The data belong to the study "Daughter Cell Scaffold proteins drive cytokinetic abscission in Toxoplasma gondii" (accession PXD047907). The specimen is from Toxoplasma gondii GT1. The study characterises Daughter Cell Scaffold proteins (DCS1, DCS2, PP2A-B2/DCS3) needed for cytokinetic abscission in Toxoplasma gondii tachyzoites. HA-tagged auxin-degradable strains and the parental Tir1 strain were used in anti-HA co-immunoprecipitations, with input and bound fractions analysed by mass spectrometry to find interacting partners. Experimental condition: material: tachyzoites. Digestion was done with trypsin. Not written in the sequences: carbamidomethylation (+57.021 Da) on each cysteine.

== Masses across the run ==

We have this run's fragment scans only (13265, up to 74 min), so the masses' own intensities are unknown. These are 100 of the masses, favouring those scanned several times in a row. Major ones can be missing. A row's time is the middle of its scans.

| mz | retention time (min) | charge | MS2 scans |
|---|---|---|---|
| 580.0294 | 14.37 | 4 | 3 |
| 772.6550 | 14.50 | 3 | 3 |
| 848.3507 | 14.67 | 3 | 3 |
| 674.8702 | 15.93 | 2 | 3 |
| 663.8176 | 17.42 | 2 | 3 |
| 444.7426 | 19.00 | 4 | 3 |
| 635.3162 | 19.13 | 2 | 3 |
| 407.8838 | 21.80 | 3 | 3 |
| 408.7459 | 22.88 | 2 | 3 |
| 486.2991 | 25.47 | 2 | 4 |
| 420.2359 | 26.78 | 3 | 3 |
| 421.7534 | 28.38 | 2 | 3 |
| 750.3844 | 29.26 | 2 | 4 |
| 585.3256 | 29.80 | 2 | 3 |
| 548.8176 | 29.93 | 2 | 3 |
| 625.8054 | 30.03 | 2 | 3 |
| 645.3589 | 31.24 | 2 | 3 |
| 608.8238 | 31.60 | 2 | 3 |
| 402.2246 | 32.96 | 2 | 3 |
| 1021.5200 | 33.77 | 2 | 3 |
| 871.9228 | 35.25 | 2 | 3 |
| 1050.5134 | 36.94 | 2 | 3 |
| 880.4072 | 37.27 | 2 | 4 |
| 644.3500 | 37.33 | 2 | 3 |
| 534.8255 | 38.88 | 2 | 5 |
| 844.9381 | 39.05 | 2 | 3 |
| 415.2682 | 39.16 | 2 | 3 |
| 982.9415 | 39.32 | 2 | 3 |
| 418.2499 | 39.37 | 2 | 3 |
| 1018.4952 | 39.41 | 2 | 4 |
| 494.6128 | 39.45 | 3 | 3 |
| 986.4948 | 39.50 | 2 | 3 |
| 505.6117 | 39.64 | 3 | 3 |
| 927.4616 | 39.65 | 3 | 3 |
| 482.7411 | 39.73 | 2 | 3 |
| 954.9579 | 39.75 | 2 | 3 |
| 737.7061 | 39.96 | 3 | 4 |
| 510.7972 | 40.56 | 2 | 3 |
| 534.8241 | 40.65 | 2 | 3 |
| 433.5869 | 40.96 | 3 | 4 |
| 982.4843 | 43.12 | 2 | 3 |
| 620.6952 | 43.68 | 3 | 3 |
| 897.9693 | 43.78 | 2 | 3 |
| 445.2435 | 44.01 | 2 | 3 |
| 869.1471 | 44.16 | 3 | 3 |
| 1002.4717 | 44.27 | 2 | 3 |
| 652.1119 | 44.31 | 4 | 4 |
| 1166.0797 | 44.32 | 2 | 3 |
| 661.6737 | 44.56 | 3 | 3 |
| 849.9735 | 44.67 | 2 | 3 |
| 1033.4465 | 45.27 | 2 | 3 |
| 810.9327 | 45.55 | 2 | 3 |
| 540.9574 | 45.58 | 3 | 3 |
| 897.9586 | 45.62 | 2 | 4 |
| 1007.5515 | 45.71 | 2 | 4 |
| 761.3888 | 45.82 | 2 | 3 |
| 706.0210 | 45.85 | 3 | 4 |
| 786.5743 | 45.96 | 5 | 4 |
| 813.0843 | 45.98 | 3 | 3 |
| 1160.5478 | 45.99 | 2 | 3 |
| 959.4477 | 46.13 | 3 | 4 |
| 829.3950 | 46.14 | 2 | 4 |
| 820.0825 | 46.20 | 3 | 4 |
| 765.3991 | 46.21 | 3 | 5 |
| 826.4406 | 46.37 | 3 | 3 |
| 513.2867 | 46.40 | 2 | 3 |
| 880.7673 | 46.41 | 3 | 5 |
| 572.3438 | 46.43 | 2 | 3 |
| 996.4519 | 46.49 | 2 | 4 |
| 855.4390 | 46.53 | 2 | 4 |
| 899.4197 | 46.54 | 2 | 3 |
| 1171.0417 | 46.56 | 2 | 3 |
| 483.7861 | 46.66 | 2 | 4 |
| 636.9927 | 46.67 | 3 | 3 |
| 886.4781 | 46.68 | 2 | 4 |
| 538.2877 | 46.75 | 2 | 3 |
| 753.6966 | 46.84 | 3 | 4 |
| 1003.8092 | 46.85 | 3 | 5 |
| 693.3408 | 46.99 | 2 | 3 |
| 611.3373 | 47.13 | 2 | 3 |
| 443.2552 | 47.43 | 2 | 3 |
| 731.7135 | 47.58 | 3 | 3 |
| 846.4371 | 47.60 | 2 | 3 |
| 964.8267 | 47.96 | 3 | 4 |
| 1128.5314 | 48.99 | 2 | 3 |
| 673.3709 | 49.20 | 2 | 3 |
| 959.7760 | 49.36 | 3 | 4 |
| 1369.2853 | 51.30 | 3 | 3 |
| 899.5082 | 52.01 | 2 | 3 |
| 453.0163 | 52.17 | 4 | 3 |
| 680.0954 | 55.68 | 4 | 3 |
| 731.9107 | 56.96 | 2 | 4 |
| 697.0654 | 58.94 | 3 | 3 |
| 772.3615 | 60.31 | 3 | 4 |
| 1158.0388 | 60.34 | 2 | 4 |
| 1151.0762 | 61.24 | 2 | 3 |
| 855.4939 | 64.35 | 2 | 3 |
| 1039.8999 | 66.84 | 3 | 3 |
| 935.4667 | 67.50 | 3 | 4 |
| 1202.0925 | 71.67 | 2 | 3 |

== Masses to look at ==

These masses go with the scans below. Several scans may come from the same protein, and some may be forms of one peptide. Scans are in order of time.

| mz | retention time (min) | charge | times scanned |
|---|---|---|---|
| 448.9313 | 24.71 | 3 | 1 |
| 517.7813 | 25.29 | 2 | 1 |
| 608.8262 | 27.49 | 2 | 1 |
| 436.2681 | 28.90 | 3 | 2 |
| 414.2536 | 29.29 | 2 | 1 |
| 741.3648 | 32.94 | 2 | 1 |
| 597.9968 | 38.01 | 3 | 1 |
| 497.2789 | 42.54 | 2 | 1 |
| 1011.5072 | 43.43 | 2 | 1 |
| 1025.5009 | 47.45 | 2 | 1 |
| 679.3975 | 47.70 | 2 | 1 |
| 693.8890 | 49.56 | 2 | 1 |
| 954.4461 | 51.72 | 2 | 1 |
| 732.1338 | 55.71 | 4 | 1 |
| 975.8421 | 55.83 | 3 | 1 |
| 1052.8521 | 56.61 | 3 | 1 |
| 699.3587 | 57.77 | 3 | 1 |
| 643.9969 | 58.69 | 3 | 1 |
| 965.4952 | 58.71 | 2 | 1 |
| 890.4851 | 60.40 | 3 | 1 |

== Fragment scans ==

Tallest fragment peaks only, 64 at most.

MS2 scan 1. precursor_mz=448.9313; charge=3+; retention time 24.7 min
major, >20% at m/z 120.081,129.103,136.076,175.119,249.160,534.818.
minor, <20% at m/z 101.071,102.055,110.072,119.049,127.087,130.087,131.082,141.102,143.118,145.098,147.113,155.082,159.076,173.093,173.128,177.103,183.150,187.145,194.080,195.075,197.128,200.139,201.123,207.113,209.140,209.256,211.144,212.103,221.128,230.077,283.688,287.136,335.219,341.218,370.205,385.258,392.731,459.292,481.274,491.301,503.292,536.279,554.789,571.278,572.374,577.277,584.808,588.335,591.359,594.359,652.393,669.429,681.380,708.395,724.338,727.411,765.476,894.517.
Top hit: YISAQLQRPIR 0.99
Protein: Putative activating signal cointegrator 1 complex subunit 3 family 1 ASCC3L1 (TGGT1_223390, S7W4M7)
Fragment ions: 101.071 -> Imm-Q, 131.082 -> int(SA-CO), 136.076 -> Imm-Y, 159.076 -> int(SA), 173.128 -> int(IS-CO), 175.119 -> y1, 183.150 -> int(PI-CO), 201.123 -> int(IS), 211.144 -> int(PI), 249.160 -> a2, 287.136 -> int(SAQ), 385.258 -> y3, 491.301 -> y8²⁺, 534.818 -> y9²⁺, 591.359 -> y10²⁺, 652.393 -> y5-NH3, 765.476 -> y6-NH3

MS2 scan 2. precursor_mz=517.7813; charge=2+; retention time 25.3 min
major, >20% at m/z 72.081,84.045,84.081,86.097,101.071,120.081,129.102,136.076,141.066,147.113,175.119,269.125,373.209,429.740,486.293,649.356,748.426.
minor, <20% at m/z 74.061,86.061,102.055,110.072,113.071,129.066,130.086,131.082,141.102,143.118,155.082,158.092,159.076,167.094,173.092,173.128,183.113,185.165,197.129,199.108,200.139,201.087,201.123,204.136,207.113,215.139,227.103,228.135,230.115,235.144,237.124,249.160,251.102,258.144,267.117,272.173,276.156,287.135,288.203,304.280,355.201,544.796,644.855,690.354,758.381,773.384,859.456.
Top hit: GTQVYLPEK 0.99
Protein: Putative activating signal cointegrator 1 complex subunit 3 family 1 ASCC3L1 (TGGT1_223390, S7W4M7)
Fragment ions: 72.081 -> Imm-V, 74.061 -> Imm-T, 84.045 -> Imm-E-H2O, 84.081 -> Imm-K-NH3, 86.097 -> Imm-L/I, 101.071 -> Imm-Q, 102.055 -> Imm-E, 129.102 -> y1-H2O, 130.086 -> y1-NH3, 131.082 -> a2, 136.076 -> Imm-Y, 141.066 -> b2-H2O, 147.113 -> y1, 159.076 -> b2, 199.108 -> int(PE-CO), 200.139 -> int(QV-CO), 227.103 -> int(PE), 228.135 -> int(QV), 230.115 -> int(TQ), 258.144 -> y2-H2O, 269.125 -> b3-H2O, 276.156 -> y2, 287.135 -> b3, 355.201 -> y3-H2O, 373.209 -> y3, 429.740 -> y7-H2O²⁺, 486.293 -> y4, 649.356 -> y5, 748.426 -> y6, 859.456 -> y7-NH3

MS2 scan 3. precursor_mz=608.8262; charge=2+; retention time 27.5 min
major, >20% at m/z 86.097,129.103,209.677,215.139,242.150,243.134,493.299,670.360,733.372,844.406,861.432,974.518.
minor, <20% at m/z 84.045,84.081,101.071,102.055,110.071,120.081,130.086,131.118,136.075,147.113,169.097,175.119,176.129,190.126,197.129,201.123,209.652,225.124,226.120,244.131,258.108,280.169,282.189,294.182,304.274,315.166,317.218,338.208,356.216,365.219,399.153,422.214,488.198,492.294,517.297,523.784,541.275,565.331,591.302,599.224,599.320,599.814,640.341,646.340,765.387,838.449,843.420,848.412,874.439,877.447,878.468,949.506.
Top hit: EILQSEAEAVK 0.99
Protein: Putative activating signal cointegrator 1 complex subunit 3 family 1 ASCC3L1 (TGGT1_223390, S7W4M7)
Fragment ions: 84.045 -> Imm-E-H2O, 84.081 -> Imm-K-NH3, 86.097 -> Imm-L/I, 101.071 -> Imm-Q, 102.055 -> a1, 129.103 -> y1-H2O, 130.086 -> y1-NH3, 147.113 -> y1, 215.139 -> a2, 225.124 -> b2-H2O, 242.150 -> int(LQ), 243.134 -> b2, 317.218 -> y3, 338.208 -> b3-H2O, 356.216 -> b3, 422.214 -> y8-H2O²⁺, 517.297 -> y5, 599.814 -> p-H2O²⁺, 646.340 -> y6, 733.372 -> y7, 843.420 -> y8-H2O, 844.406 -> y8-NH3, 861.432 -> y8, 974.518 -> y9

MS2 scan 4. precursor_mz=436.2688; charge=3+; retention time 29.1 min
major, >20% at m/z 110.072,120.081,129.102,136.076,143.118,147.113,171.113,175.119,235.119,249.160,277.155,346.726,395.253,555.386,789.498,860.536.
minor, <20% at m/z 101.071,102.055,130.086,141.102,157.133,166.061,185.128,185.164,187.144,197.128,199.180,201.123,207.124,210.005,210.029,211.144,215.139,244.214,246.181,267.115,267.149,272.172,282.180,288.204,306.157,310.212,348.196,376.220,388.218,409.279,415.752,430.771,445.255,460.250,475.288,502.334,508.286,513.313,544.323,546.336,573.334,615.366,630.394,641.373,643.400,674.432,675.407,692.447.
Top hit: AVYIAPHPLVVK 0.99
Protein: Putative activating signal cointegrator 1 complex subunit 3 family 1 ASCC3L1 (TGGT1_223390, S7W4M7)
Fragment ions: 110.072 -> Imm-H, 129.102 -> y1-H2O, 130.086 -> y1-NH3, 136.076 -> Imm-Y, 143.118 -> a2, 147.113 -> y1, 157.133 -> int(IA-CO), 171.113 -> b2, 185.128 -> int(IA), 207.124 -> int(PH-CO), 211.144 -> int(PL), 235.119 -> int(PH), 246.181 -> y2, 249.160 -> int(YI-CO), 277.155 -> int(YI), 282.180 -> int(IAP), 306.157 -> int(APH), 310.212 -> int(PLV), 346.726 -> y6²⁺, 376.220 -> int(VYI), 395.253 -> y7²⁺, 409.279 -> int(PLVV), 430.771 -> y8²⁺, 445.255 -> int(PHPL), 544.323 -> int(PHPLV), 555.386 -> y5, 692.447 -> y6, 789.498 -> y7, 860.536 -> y8

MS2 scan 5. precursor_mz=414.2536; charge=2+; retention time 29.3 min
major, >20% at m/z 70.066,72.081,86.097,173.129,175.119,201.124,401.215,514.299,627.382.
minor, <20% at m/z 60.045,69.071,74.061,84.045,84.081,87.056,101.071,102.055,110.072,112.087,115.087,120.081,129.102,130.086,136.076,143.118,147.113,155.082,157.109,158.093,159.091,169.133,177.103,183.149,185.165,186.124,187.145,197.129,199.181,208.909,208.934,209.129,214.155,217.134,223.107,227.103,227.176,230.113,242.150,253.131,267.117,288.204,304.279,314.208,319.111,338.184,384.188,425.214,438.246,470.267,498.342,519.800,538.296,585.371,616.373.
Top hit: SLILPER 0.80
Protein: Putative activating signal cointegrator 1 complex subunit 3 family 1 ASCC3L1 (TGGT1_223390, S7W4M7), if the peptide is right
Fragment ions: 60.045 -> a1, 70.066 -> Imm-P, 84.045 -> Imm-E-H2O, 86.097 -> Imm-L/I, 102.055 -> Imm-E, 112.087 -> Imm-R-NH3, 157.109 -> y1-H2O, 158.093 -> y1-NH3, 173.129 -> a2, 175.119 -> y1, 199.181 -> int(LI-CO), 201.124 -> b2, 227.103 -> int(PE), 227.176 -> int(LI), 314.208 -> b3, 384.188 -> y3-NH3, 401.215 -> y3, 514.299 -> y4, 627.382 -> y5

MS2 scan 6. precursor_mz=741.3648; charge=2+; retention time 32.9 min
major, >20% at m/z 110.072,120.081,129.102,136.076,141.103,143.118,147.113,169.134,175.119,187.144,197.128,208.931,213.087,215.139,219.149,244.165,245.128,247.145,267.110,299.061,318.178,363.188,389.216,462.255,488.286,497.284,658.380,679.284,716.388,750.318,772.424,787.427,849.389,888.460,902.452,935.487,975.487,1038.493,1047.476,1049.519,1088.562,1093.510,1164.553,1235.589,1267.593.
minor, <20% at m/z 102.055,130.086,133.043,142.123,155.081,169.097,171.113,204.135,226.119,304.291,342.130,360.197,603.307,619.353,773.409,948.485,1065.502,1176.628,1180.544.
Top hit: VFADNYNPVVSEK 0.99
Protein: Putative myosin regulatory light chain (TGGT1_315780, A0A125YT28)
Fragment ions: 102.055 -> Imm-E, 120.081 -> Imm-F, 129.102 -> y1-H2O, 130.086 -> y1-NH3, 136.076 -> Imm-Y, 147.113 -> y1, 219.149 -> a2, 247.145 -> b2, 318.178 -> b3, 363.188 -> y3, 462.255 -> y4, 658.380 -> y6, 772.424 -> y7, 935.487 -> y8, 1049.519 -> y9, 1164.553 -> y10, 1235.589 -> y11

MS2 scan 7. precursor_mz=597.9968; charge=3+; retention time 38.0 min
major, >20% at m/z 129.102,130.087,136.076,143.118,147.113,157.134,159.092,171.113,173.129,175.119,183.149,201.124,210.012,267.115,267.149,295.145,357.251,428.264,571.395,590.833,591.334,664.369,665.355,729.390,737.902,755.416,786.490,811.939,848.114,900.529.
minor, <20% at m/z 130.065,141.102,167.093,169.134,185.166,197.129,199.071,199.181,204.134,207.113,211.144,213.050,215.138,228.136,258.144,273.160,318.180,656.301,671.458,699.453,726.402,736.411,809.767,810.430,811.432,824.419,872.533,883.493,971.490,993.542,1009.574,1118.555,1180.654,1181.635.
Top hit: GLFFFGNHYRPVPLK 0.99
Protein: Putative activating signal cointegrator 1 complex subunit 3 family 1 ASCC3L1 (TGGT1_223390, S7W4M7)
Fragment ions: 129.102 -> y1-H2O, 130.087 -> y1-NH3, 136.076 -> Imm-Y, 143.118 -> a2, 147.113 -> y1, 171.113 -> b2, 318.180 -> b3, 357.251 -> y3, 428.264 -> y7-NH3²⁺, 590.833 -> y10²⁺, 591.334 -> y10²⁺ M+1, 664.369 -> y11²⁺, 729.390 -> y12-NH3²⁺, 737.902 -> y12²⁺, 811.432 -> y13²⁺, 811.939 -> y13²⁺ M+1, 872.533 -> y7, 1009.574 -> y8, 1180.654 -> y10

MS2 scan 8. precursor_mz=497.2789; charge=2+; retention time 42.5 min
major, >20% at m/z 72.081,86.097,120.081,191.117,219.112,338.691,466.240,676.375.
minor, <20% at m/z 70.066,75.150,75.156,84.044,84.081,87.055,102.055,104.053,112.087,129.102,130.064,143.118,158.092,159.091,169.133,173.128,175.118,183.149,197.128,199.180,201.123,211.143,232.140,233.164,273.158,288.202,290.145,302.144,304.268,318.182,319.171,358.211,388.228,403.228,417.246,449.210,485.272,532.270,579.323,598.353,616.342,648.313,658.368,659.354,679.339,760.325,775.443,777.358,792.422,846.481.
Top hit: FAVPLFSGR 0.99
Protein: Rhoptry kinase family protein ROP39 (TGGT1_262050, S7UY96)
Fragment ions: 70.066 -> Imm-P, 72.081 -> Imm-V, 86.097 -> Imm-L/I, 112.087 -> Imm-R-NH3, 120.081 -> Imm-F, 158.092 -> y1-NH3, 169.133 -> int(VP-CO), 175.118 -> y1, 183.149 -> int(PL-CO), 191.117 -> a2, 197.128 -> int(VP), 211.143 -> int(PL), 219.112 -> b2, 232.140 -> y2, 302.144 -> y3-NH3, 318.182 -> b3, 319.171 -> y3, 338.691 -> y6²⁺, 358.211 -> int(PLF), 388.228 -> y7²⁺, 449.210 -> y4-NH3, 466.240 -> y4, 579.323 -> y5, 658.368 -> y6-H2O, 659.354 -> y6-NH3, 676.375 -> y6, 775.443 -> y7, 846.481 -> y8

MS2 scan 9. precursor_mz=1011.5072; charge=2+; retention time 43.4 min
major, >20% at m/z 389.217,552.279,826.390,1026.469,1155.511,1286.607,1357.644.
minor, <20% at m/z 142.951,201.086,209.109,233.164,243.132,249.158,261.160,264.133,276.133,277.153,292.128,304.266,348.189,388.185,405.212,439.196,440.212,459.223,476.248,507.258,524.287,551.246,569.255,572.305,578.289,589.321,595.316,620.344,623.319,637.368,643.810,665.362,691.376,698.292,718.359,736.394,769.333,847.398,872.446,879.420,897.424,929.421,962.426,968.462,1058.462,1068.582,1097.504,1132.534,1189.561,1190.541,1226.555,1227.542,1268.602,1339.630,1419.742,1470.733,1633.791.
Top hit: LFQYIAPGGLDEEKAEEL 0.99
Protein: Transmembrane protein (TGGT1_310790, S7UTU9)
Fragment ions: 201.086 -> int(AE), 233.164 -> a2, 243.132 -> y2-H2O, 249.158 -> int(YI-CO), 261.160 -> b2, 264.133 -> int(QY-CO), 276.133 -> int(FQ), 277.153 -> int(YI), 292.128 -> int(QY), 348.189 -> int(YIA), 389.217 -> b3, 405.212 -> int(QYI), 439.196 -> int(FQY), 440.212 -> int(PGGLD), 476.248 -> int(QYIA), 524.287 -> a4, 552.279 -> b4, 569.255 -> int(PGGLDE), 589.321 -> y5, 637.368 -> a5, 643.810 -> y12²⁺, 665.362 -> b5, 718.359 -> y6, 736.394 -> b6, 847.398 -> y7, 962.426 -> y8, 1132.534 -> y10, 1189.561 -> y11, 1268.602 -> y12-H2O, 1286.607 -> y12, 1339.630 -> y13-H2O, 1357.644 -> y13, 1470.733 -> y14, 1633.791 -> y15

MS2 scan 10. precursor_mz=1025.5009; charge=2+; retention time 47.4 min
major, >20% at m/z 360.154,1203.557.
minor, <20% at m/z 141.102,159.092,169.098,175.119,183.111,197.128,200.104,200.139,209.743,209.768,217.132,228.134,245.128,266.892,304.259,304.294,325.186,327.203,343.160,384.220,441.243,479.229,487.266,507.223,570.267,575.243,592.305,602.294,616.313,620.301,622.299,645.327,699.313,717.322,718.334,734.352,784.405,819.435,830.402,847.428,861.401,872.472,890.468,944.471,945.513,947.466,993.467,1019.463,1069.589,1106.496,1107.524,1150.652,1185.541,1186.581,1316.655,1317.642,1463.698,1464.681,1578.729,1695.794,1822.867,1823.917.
Top hit: NLPFDFLPSGTSESAPSQR 0.99
Protein: Signal recognition particle (SRP9) domain-containing protein (TGGT1_236130, S7URQ2)
Fragment ions: 141.102 -> int(AP-CO), 169.098 -> int(AP), 175.119 -> y1, 200.139 -> a2, 217.132 -> int(PF-CO), 228.134 -> b2, 245.128 -> int(PF), 325.186 -> b3, 343.160 -> int(PSGT), 360.154 -> int(PFD), 487.266 -> y4, 507.223 -> int(PFDF), 602.294 -> y12²⁺, 645.327 -> y6, 717.322 -> b6-NH3, 734.352 -> b6, 819.435 -> a7, 830.402 -> b7-NH3, 847.428 -> b7, 861.401 -> y8, 944.471 -> b8, 1019.463 -> y10, 1106.496 -> y11, 1185.541 -> y12-H2O, 1203.557 -> y12, 1316.655 -> y13, 1463.698 -> y14, 1578.729 -> y15, 1822.867 -> y17

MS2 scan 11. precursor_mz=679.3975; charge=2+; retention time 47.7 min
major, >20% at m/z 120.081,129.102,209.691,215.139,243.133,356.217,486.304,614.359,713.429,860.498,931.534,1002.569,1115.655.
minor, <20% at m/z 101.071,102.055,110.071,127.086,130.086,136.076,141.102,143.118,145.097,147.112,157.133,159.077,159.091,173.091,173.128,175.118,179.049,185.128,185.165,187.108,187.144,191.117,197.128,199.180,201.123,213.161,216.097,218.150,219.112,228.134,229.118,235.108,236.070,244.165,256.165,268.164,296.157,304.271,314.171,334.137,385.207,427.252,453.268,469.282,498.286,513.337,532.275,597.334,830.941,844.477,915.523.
Top hit: LELAAFVQPLTR 0.99
Protein: Putative activating signal cointegrator 1 complex subunit 3 family 1 ASCC3L1 (TGGT1_223390, S7W4M7)
Fragment ions: 101.071 -> Imm-Q, 102.055 -> Imm-E, 120.081 -> Imm-F, 157.133 -> int(LA-CO), 175.118 -> y1, 185.128 -> int(LA), 191.117 -> int(AF-CO), 215.139 -> a2, 219.112 -> int(AF), 228.134 -> int(VQ), 243.133 -> b2, 256.165 -> int(LAA), 296.157 -> int(ELA-H2O), 314.171 -> int(ELA), 356.217 -> b3, 385.207 -> int(ELAA), 427.252 -> b4, 486.304 -> y4, 498.286 -> b5, 597.334 -> y5-NH3, 614.359 -> y5, 713.429 -> y6, 860.498 -> y7, 931.534 -> y8, 1002.569 -> y9, 1115.655 -> y10

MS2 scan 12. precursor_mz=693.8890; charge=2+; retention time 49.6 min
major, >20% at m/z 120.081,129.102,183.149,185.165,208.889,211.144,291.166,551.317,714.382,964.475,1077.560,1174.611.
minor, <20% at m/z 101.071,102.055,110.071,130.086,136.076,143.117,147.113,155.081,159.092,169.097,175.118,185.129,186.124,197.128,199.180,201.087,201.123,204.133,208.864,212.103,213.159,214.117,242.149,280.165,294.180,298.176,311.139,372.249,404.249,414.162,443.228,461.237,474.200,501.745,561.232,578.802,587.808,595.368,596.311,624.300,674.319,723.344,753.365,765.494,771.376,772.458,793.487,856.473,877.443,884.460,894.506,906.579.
Top hit: VLPLSYYFLSGK 0.99
Protein: Ubiquitin-specific protease USP4 (TGGT1_263420, S7UXP7)
Fragment ions: 120.081 -> Imm-F, 129.102 -> y1-H2O, 130.086 -> y1-NH3, 136.076 -> Imm-Y, 147.113 -> y1, 183.149 -> int(LP-CO), 185.165 -> a2, 186.124 -> y2-H2O, 201.123 -> int(LS), 204.133 -> y2, 211.144 -> int(LP), 213.159 -> b2, 280.165 -> int(PLS-H2O), 291.166 -> y3, 298.176 -> int(PLS), 311.139 -> int(YF), 404.249 -> y4, 414.162 -> int(SYY), 461.237 -> int(PLSY), 474.200 -> int(YYF), 551.317 -> y5, 561.232 -> int(SYYF), 578.802 -> y10-H2O²⁺, 587.808 -> y10²⁺, 624.300 -> int(PLSYY), 714.382 -> y6, 877.443 -> y7, 964.475 -> y8, 1077.560 -> y9, 1174.611 -> y10

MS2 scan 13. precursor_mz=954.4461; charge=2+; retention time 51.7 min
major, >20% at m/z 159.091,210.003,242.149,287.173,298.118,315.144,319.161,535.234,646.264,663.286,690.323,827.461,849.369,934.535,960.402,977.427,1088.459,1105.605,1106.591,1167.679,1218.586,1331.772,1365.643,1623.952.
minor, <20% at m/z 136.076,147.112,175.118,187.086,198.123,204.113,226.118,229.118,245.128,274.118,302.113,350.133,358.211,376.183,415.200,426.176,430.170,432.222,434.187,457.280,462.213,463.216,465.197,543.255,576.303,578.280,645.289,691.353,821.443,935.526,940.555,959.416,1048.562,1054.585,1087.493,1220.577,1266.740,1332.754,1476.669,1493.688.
Top hit: LDWQFLQQWQTDGDK 0.99
Protein: Rhoptry kinase family protein ROP39 (TGGT1_262050, S7UY96)
Fragment ions: 147.112 -> y1, 159.091 -> Imm-W, 229.118 -> b2, 242.149 -> int(LQ), 274.118 -> int(DW-CO), 302.113 -> int(DW), 315.144 -> int(WQ), 319.161 -> y3, 415.200 -> b3, 430.170 -> int(DWQ), 434.187 -> y4, 462.213 -> int(WQF), 535.234 -> y5, 543.255 -> b4, 645.289 -> y6-H2O, 646.264 -> y6-NH3, 663.286 -> y6, 690.323 -> b5, 849.369 -> y7, 959.416 -> y8-H2O, 960.402 -> y8-NH3, 977.427 -> y8, 1087.493 -> y9-H2O, 1088.459 -> y9-NH3, 1218.586 -> y10, 1365.643 -> y11, 1476.669 -> y12-NH3, 1493.688 -> y12
Probable co-eluting peptide: YTEALLIGNPTALLYTR/2 at m/z 955.03, with 175.118 -> y1, 465.197 -> b4, 578.280 -> b5, 934.535 -> y8, 1331.772 -> y12

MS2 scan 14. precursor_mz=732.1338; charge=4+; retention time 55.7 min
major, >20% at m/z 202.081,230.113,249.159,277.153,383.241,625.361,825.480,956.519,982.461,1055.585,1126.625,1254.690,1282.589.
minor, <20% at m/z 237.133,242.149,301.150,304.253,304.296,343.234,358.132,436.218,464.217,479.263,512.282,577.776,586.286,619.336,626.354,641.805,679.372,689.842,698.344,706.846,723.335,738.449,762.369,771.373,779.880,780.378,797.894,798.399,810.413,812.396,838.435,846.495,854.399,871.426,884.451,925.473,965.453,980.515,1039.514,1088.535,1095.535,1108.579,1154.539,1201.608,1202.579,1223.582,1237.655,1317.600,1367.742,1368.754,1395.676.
Top hit: IYSNVPREEINDQLQAVMSLLEHVK 0.99
Protein: Transmembrane protein (TGGT1_310790, S7UTU9)
Fragment ions: 202.081 -> int(SN), 237.133 -> int(HV), 242.149 -> int(QL), 249.159 -> a2, 277.153 -> b2, 301.150 -> int(SNV), 358.132 -> int(NDQ), 383.241 -> y3, 479.263 -> int(LEHV), 512.282 -> y4, 619.336 -> y11-NH3²⁺, 625.361 -> y5, 706.846 -> b12-H2O²⁺, 738.449 -> y6, 771.373 -> b13-NH3²⁺, 779.880 -> b13²⁺, 780.378 -> b13²⁺ M+1, 825.480 -> y7, 956.519 -> y8, 1039.514 -> y18-H2O²⁺, 1055.585 -> y9, 1088.535 -> b9, 1126.625 -> y10, 1201.608 -> b10, 1237.655 -> y11-NH3, 1254.690 -> y11

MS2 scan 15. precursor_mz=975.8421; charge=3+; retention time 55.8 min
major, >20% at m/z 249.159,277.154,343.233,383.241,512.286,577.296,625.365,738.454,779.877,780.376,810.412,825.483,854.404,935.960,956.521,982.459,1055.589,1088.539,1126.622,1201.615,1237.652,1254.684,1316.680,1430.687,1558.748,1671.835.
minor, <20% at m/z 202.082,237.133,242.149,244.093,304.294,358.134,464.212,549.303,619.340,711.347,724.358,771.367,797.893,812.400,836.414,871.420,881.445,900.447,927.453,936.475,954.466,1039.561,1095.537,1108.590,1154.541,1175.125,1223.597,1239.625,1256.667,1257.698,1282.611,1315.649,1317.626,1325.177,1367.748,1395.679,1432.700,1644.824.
The same neutral mass as scan 14, in a different charge state and at about the same time. The peaks in common include that scan's y4, y5, y6, y7, y8, y9, y10 and y11.
Top hit: IYSNVPREEINDQLQAVMSLLEHVK 0.99
Protein: Transmembrane protein (TGGT1_310790, S7UTU9)
Fragment ions: 202.082 -> int(SN), 237.133 -> int(HV), 242.149 -> int(QL), 244.093 -> int(DQ), 249.159 -> a2, 277.154 -> b2, 358.134 -> int(NDQ), 383.241 -> y3, 464.212 -> int(YSNV), 512.286 -> y4, 549.303 -> a5, 577.296 -> b5, 619.340 -> y11-NH3²⁺, 625.365 -> y5, 738.454 -> y6, 771.367 -> b13-NH3²⁺, 779.877 -> b13²⁺, 780.376 -> b13²⁺ M+1, 825.483 -> y7, 836.414 -> b14²⁺, 900.447 -> b15²⁺, 927.453 -> b16-NH3²⁺, 935.960 -> b16²⁺, 956.521 -> y8, 1055.589 -> y9, 1088.539 -> b9, 1126.622 -> y10, 1175.125 -> y20²⁺, 1201.615 -> b10, 1237.652 -> y11-NH3, 1254.684 -> y11, 1315.649 -> b11, 1316.680 -> y23-NH3²⁺, 1325.177 -> y23²⁺, 1367.748 -> y12, 1430.687 -> b12, 1558.748 -> b13, 1671.835 -> b14

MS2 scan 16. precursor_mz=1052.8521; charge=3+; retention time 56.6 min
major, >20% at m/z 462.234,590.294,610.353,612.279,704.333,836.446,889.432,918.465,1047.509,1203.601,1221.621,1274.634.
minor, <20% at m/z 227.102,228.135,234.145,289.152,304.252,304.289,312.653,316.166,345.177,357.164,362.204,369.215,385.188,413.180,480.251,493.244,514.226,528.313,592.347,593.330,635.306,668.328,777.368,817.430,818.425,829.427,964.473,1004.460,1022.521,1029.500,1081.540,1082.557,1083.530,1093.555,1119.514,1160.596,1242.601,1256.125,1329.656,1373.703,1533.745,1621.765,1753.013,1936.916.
Top hit: QPISALPEWAQPAFSCVNIETLNPMQSK 0.99
Protein: Putative activating signal cointegrator 1 complex subunit 3 family 1 ASCC3L1 (TGGT1_223390, S7W4M7)
Fragment ions: 227.102 -> int(PE), 228.135 -> int(NI), 234.145 -> y2, 316.166 -> int(PAF), 345.177 -> y3-NH3, 362.204 -> y3, 413.180 -> int(PEW), 480.251 -> b5-NH3, 493.244 -> y4, 590.294 -> y5, 592.347 -> b6-H2O, 593.330 -> b6-NH3, 610.353 -> b6, 612.279 -> int(PEWAQ), 704.333 -> y6, 817.430 -> y7, 818.425 -> b8-H2O, 836.446 -> b8, 918.465 -> y8, 1022.521 -> b9, 1029.500 -> y9-H2O, 1047.509 -> y9, 1093.555 -> b10, 1160.596 -> y10, 1203.601 -> b11-H2O, 1221.621 -> b11, 1274.634 -> y11, 1373.703 -> y12, 1533.745 -> y13

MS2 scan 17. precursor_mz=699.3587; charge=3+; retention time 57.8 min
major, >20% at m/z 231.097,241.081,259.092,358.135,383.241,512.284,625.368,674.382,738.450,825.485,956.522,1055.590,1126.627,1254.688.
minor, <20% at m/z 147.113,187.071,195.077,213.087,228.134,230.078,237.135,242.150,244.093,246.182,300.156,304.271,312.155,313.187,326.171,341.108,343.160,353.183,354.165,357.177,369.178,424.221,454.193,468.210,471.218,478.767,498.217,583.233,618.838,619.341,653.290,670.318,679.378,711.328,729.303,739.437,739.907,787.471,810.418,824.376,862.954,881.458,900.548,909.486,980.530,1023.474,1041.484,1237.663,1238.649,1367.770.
Relative to scan 15, the neutral mass is about 829.45 Da lighter. Recurring here: that scan's y5, y6, y7, y8, y9, y10, y11 and y12. Moved by the same mass: scan 15's b9 to 259.092 (b2 here), b13 to 729.303 (b6 here).
Top hit: EEINDQLQAVMSLLEHVK 0.99
Protein: Transmembrane protein (TGGT1_310790, S7UTU9)
Fragment ions: 147.113 -> y1, 228.134 -> int(IN), 230.078 -> int(ND), 231.097 -> a2, 237.135 -> int(HV), 241.081 -> b2-H2O, 242.150 -> int(QL), 244.093 -> int(DQ), 246.182 -> y2, 259.092 -> b2, 313.187 -> y5²⁺, 343.160 -> int(IND), 354.165 -> b3-H2O, 357.177 -> int(EIN), 358.135 -> int(NDQ), 383.241 -> y3, 468.210 -> b4-H2O, 471.218 -> int(INDQ), 478.767 -> y8²⁺, 512.284 -> y4, 583.233 -> b5-H2O, 618.838 -> y11-H2O²⁺, 619.341 -> y11-NH3²⁺, 625.368 -> y5, 729.303 -> b6, 738.450 -> y6, 739.907 -> y13-NH3²⁺, 824.376 -> b7-H2O, 825.485 -> y7, 862.954 -> y15²⁺, 956.522 -> y8, 1023.474 -> b9-H2O, 1041.484 -> b9, 1055.590 -> y9, 1126.627 -> y10, 1237.663 -> y11-NH3, 1254.688 -> y11, 1367.770 -> y12

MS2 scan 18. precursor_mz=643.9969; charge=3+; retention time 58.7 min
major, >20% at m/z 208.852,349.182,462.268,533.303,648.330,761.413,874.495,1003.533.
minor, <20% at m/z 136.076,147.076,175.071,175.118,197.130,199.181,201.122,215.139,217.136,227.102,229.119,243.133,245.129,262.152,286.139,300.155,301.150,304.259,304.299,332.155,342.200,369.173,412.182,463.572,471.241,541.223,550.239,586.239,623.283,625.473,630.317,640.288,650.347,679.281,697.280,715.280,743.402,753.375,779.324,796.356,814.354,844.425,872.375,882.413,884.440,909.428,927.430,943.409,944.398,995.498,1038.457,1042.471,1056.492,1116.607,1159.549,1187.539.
Top hit: SSPEGQEVLELLDALSSR 0.99
Protein: Putative activating signal cointegrator 1 complex subunit 3 family 1 ASCC3L1 (TGGT1_223390, S7W4M7)
Fragment ions: 147.076 -> a2, 175.071 -> b2, 175.118 -> y1, 201.122 -> int(LS), 215.139 -> int(LE-CO), 227.102 -> int(PE), 229.119 -> int(EV), 243.133 -> int(LE), 245.129 -> y2-NH3, 262.152 -> y2, 300.155 -> int(LDA), 332.155 -> y3-NH3, 342.200 -> int(EVL), 349.182 -> y3, 412.182 -> int(PEGQ), 462.268 -> y4, 471.241 -> int(EVLE), 533.303 -> y5, 541.223 -> int(PEGQE), 586.239 -> b6, 630.317 -> y6-H2O, 640.288 -> int(PEGQEV), 648.330 -> y6, 697.280 -> b7-H2O, 715.280 -> b7, 743.402 -> y7-H2O, 761.413 -> y7, 796.356 -> b8-H2O, 814.354 -> b8, 874.495 -> y8, 909.428 -> b9-H2O, 927.430 -> b9, 1003.533 -> y9, 1038.457 -> b10-H2O, 1056.492 -> b10, 1116.607 -> y10

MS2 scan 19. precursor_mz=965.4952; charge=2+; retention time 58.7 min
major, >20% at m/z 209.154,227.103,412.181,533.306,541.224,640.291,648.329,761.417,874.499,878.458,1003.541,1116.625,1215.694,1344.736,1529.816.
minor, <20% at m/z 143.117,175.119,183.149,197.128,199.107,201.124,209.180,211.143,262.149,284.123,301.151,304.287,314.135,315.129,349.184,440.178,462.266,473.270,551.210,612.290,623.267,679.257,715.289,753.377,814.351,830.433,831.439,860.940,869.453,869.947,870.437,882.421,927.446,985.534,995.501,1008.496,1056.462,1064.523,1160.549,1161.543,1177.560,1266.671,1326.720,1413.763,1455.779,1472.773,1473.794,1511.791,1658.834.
Same neutral mass as scan 18, in a different charge state and at about the same time. Recurring here: that scan's y3, y4, y5, y6, y7, y8, y9 and y10.
Top hit: SSPEGQEVLELLDALSSR 0.99
Protein: Putative activating signal cointegrator 1 complex subunit 3 family 1 ASCC3L1 (TGGT1_223390, S7W4M7)
Fragment ions: 175.119 -> y1, 199.107 -> int(PE-CO), 201.124 -> int(LS), 227.103 -> int(PE), 262.149 -> y2, 284.123 -> int(PEG), 314.135 -> int(SPE), 315.129 -> int(EGQ), 349.184 -> y3, 412.181 -> int(PEGQ), 440.178 -> b5-H2O, 462.266 -> y4, 533.306 -> y5, 541.224 -> int(PEGQE), 640.291 -> int(PEGQEV), 648.329 -> y6, 715.289 -> b7, 761.417 -> y7, 814.351 -> b8, 869.453 -> y16-H2O²⁺, 869.947 -> y16-NH3²⁺, 874.499 -> y8, 878.458 -> y16²⁺, 927.446 -> b9, 985.534 -> y9-H2O, 1003.541 -> y9, 1116.625 -> y10, 1215.694 -> y11, 1326.720 -> y12-H2O, 1344.736 -> y12, 1455.779 -> y13-NH3, 1529.816 -> y14

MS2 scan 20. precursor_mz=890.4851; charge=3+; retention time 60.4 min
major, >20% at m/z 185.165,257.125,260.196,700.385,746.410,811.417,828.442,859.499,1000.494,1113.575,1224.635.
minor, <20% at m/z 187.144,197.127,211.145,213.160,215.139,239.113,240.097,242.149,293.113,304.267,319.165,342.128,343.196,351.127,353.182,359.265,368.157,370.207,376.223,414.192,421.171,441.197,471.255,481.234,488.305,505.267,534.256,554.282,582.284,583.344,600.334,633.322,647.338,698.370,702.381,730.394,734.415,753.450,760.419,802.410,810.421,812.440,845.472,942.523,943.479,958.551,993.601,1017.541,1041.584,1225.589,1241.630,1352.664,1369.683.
Top hit: LVYEQLLVTLQQQLGDQPDEVLK 0.99
Protein: Putative activating signal cointegrator 1 complex subunit 3 family 1 ASCC3L1 (TGGT1_223390, S7W4M7)
Fragment ions: 185.165 -> a2, 187.144 -> int(TL-CO), 197.127 -> int(TL-H2O), 213.160 -> b2, 215.139 -> int(TL), 242.149 -> int(QL), 257.125 -> int(QQ), 260.196 -> y2, 293.113 -> int(YE), 342.128 -> int(PDE), 343.196 -> int(TLQ), 359.265 -> y3, 370.207 -> int(LQQ), 376.223 -> b3, 421.171 -> int(YEQ), 441.197 -> int(PDEV), 471.255 -> int(TLQQ), 488.305 -> y4, 505.267 -> b4, 534.256 -> int(YEQL), 554.282 -> int(PDEVL), 633.322 -> b5, 700.385 -> y6, 746.410 -> b6, 810.421 -> y7-H2O, 811.417 -> y7-NH3, 828.442 -> y7, 859.499 -> b7, 943.479 -> y8, 958.551 -> b8, 1000.494 -> y9, 1041.584 -> b9-H2O, 1113.575 -> y10, 1241.630 -> y11, 1352.664 -> y12-NH3, 1369.683 -> y12

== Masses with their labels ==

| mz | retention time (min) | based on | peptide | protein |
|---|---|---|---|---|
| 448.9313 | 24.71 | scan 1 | YISAQLQRPIR | Putative activating signal cointegrator 1 complex subunit 3 family 1 ASCC3L1 (S7W4M7) |
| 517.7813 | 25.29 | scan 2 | GTQVYLPEK | Putative activating signal cointegrator 1 complex subunit 3 family 1 ASCC3L1 (S7W4M7) |
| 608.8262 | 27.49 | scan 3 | EILQSEAEAVK | Putative activating signal cointegrator 1 complex subunit 3 family 1 ASCC3L1 (S7W4M7) |
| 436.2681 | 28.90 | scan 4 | AVYIAPHPLVVK | Putative activating signal cointegrator 1 complex subunit 3 family 1 ASCC3L1 (S7W4M7) |
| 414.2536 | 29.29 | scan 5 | SLILPER (uncertain) | Putative activating signal cointegrator 1 complex subunit 3 family 1 ASCC3L1 (S7W4M7), if the peptide is right |
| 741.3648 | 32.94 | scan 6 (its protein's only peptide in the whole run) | VFADNYNPVVSEK | Putative myosin regulatory light chain (A0A125YT28) (rests on one peptide) |
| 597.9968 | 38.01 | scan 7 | GLFFFGNHYRPVPLK | Putative activating signal cointegrator 1 complex subunit 3 family 1 ASCC3L1 (S7W4M7) |
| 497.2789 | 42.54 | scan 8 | FAVPLFSGR | Rhoptry kinase family protein ROP39 (S7UY96) |
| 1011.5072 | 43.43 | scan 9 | LFQYIAPGGLDEEKAEEL | Transmembrane protein (S7UTU9) |
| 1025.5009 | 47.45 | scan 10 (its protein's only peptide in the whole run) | NLPFDFLPSGTSESAPSQR | Signal recognition particle (SRP9) domain-containing protein (S7URQ2) (rests on one peptide) |
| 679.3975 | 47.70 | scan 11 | LELAAFVQPLTR | Putative activating signal cointegrator 1 complex subunit 3 family 1 ASCC3L1 (S7W4M7) |
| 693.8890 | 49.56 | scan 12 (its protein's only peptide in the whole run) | VLPLSYYFLSGK | Ubiquitin-specific protease USP4 (S7UXP7) (rests on one peptide) |
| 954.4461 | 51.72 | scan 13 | LDWQFLQQWQTDGDK | Rhoptry kinase family protein ROP39 (S7UY96) |
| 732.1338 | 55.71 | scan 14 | IYSNVPREEINDQLQAVMSLLEHVK | Transmembrane protein (S7UTU9) |
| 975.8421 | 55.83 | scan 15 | IYSNVPREEINDQLQAVMSLLEHVK | Transmembrane protein (S7UTU9) |
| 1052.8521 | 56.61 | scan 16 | QPISALPEWAQPAFSCVNIETLNPMQSK | Putative activating signal cointegrator 1 complex subunit 3 family 1 ASCC3L1 (S7W4M7) |
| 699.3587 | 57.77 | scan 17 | EEINDQLQAVMSLLEHVK | Transmembrane protein (S7UTU9) |
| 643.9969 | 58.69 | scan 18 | SSPEGQEVLELLDALSSR | Putative activating signal cointegrator 1 complex subunit 3 family 1 ASCC3L1 (S7W4M7) |
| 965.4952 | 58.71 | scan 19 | SSPEGQEVLELLDALSSR | Putative activating signal cointegrator 1 complex subunit 3 family 1 ASCC3L1 (S7W4M7) |
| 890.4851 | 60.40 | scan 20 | LVYEQLLVTLQQQLGDQPDEVLK | Putative activating signal cointegrator 1 complex subunit 3 family 1 ASCC3L1 (S7W4M7) |

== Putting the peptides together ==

- Scans 1, 2, 3, 4, 7, 11, 16, 18, 19 and 20: 9 peptides of Putative activating signal cointegrator 1 complex subunit 3 family 1 ASCC3L1 (TGGT1_223390, S7W4M7). These scans cover residues 110-132, 354-371, 512-539, 726-740, 814-824, 884-892, 1238-1249, 1432-1443 and 1532-1542 of its 2207 residues. Scan 5 may belong here too.
- Scans 8 and 13: 2 peptides of Rhoptry kinase family protein ROP39 (TGGT1_262050, S7UY96). These scans cover residues 130-144 and 333-341 of its 588 residues.
- Scans 9, 14, 15 and 17: 3 peptides of Transmembrane protein (TGGT1_310790, S7UTU9). These scans cover residues 138-162 and 202-219 of its 219 residues.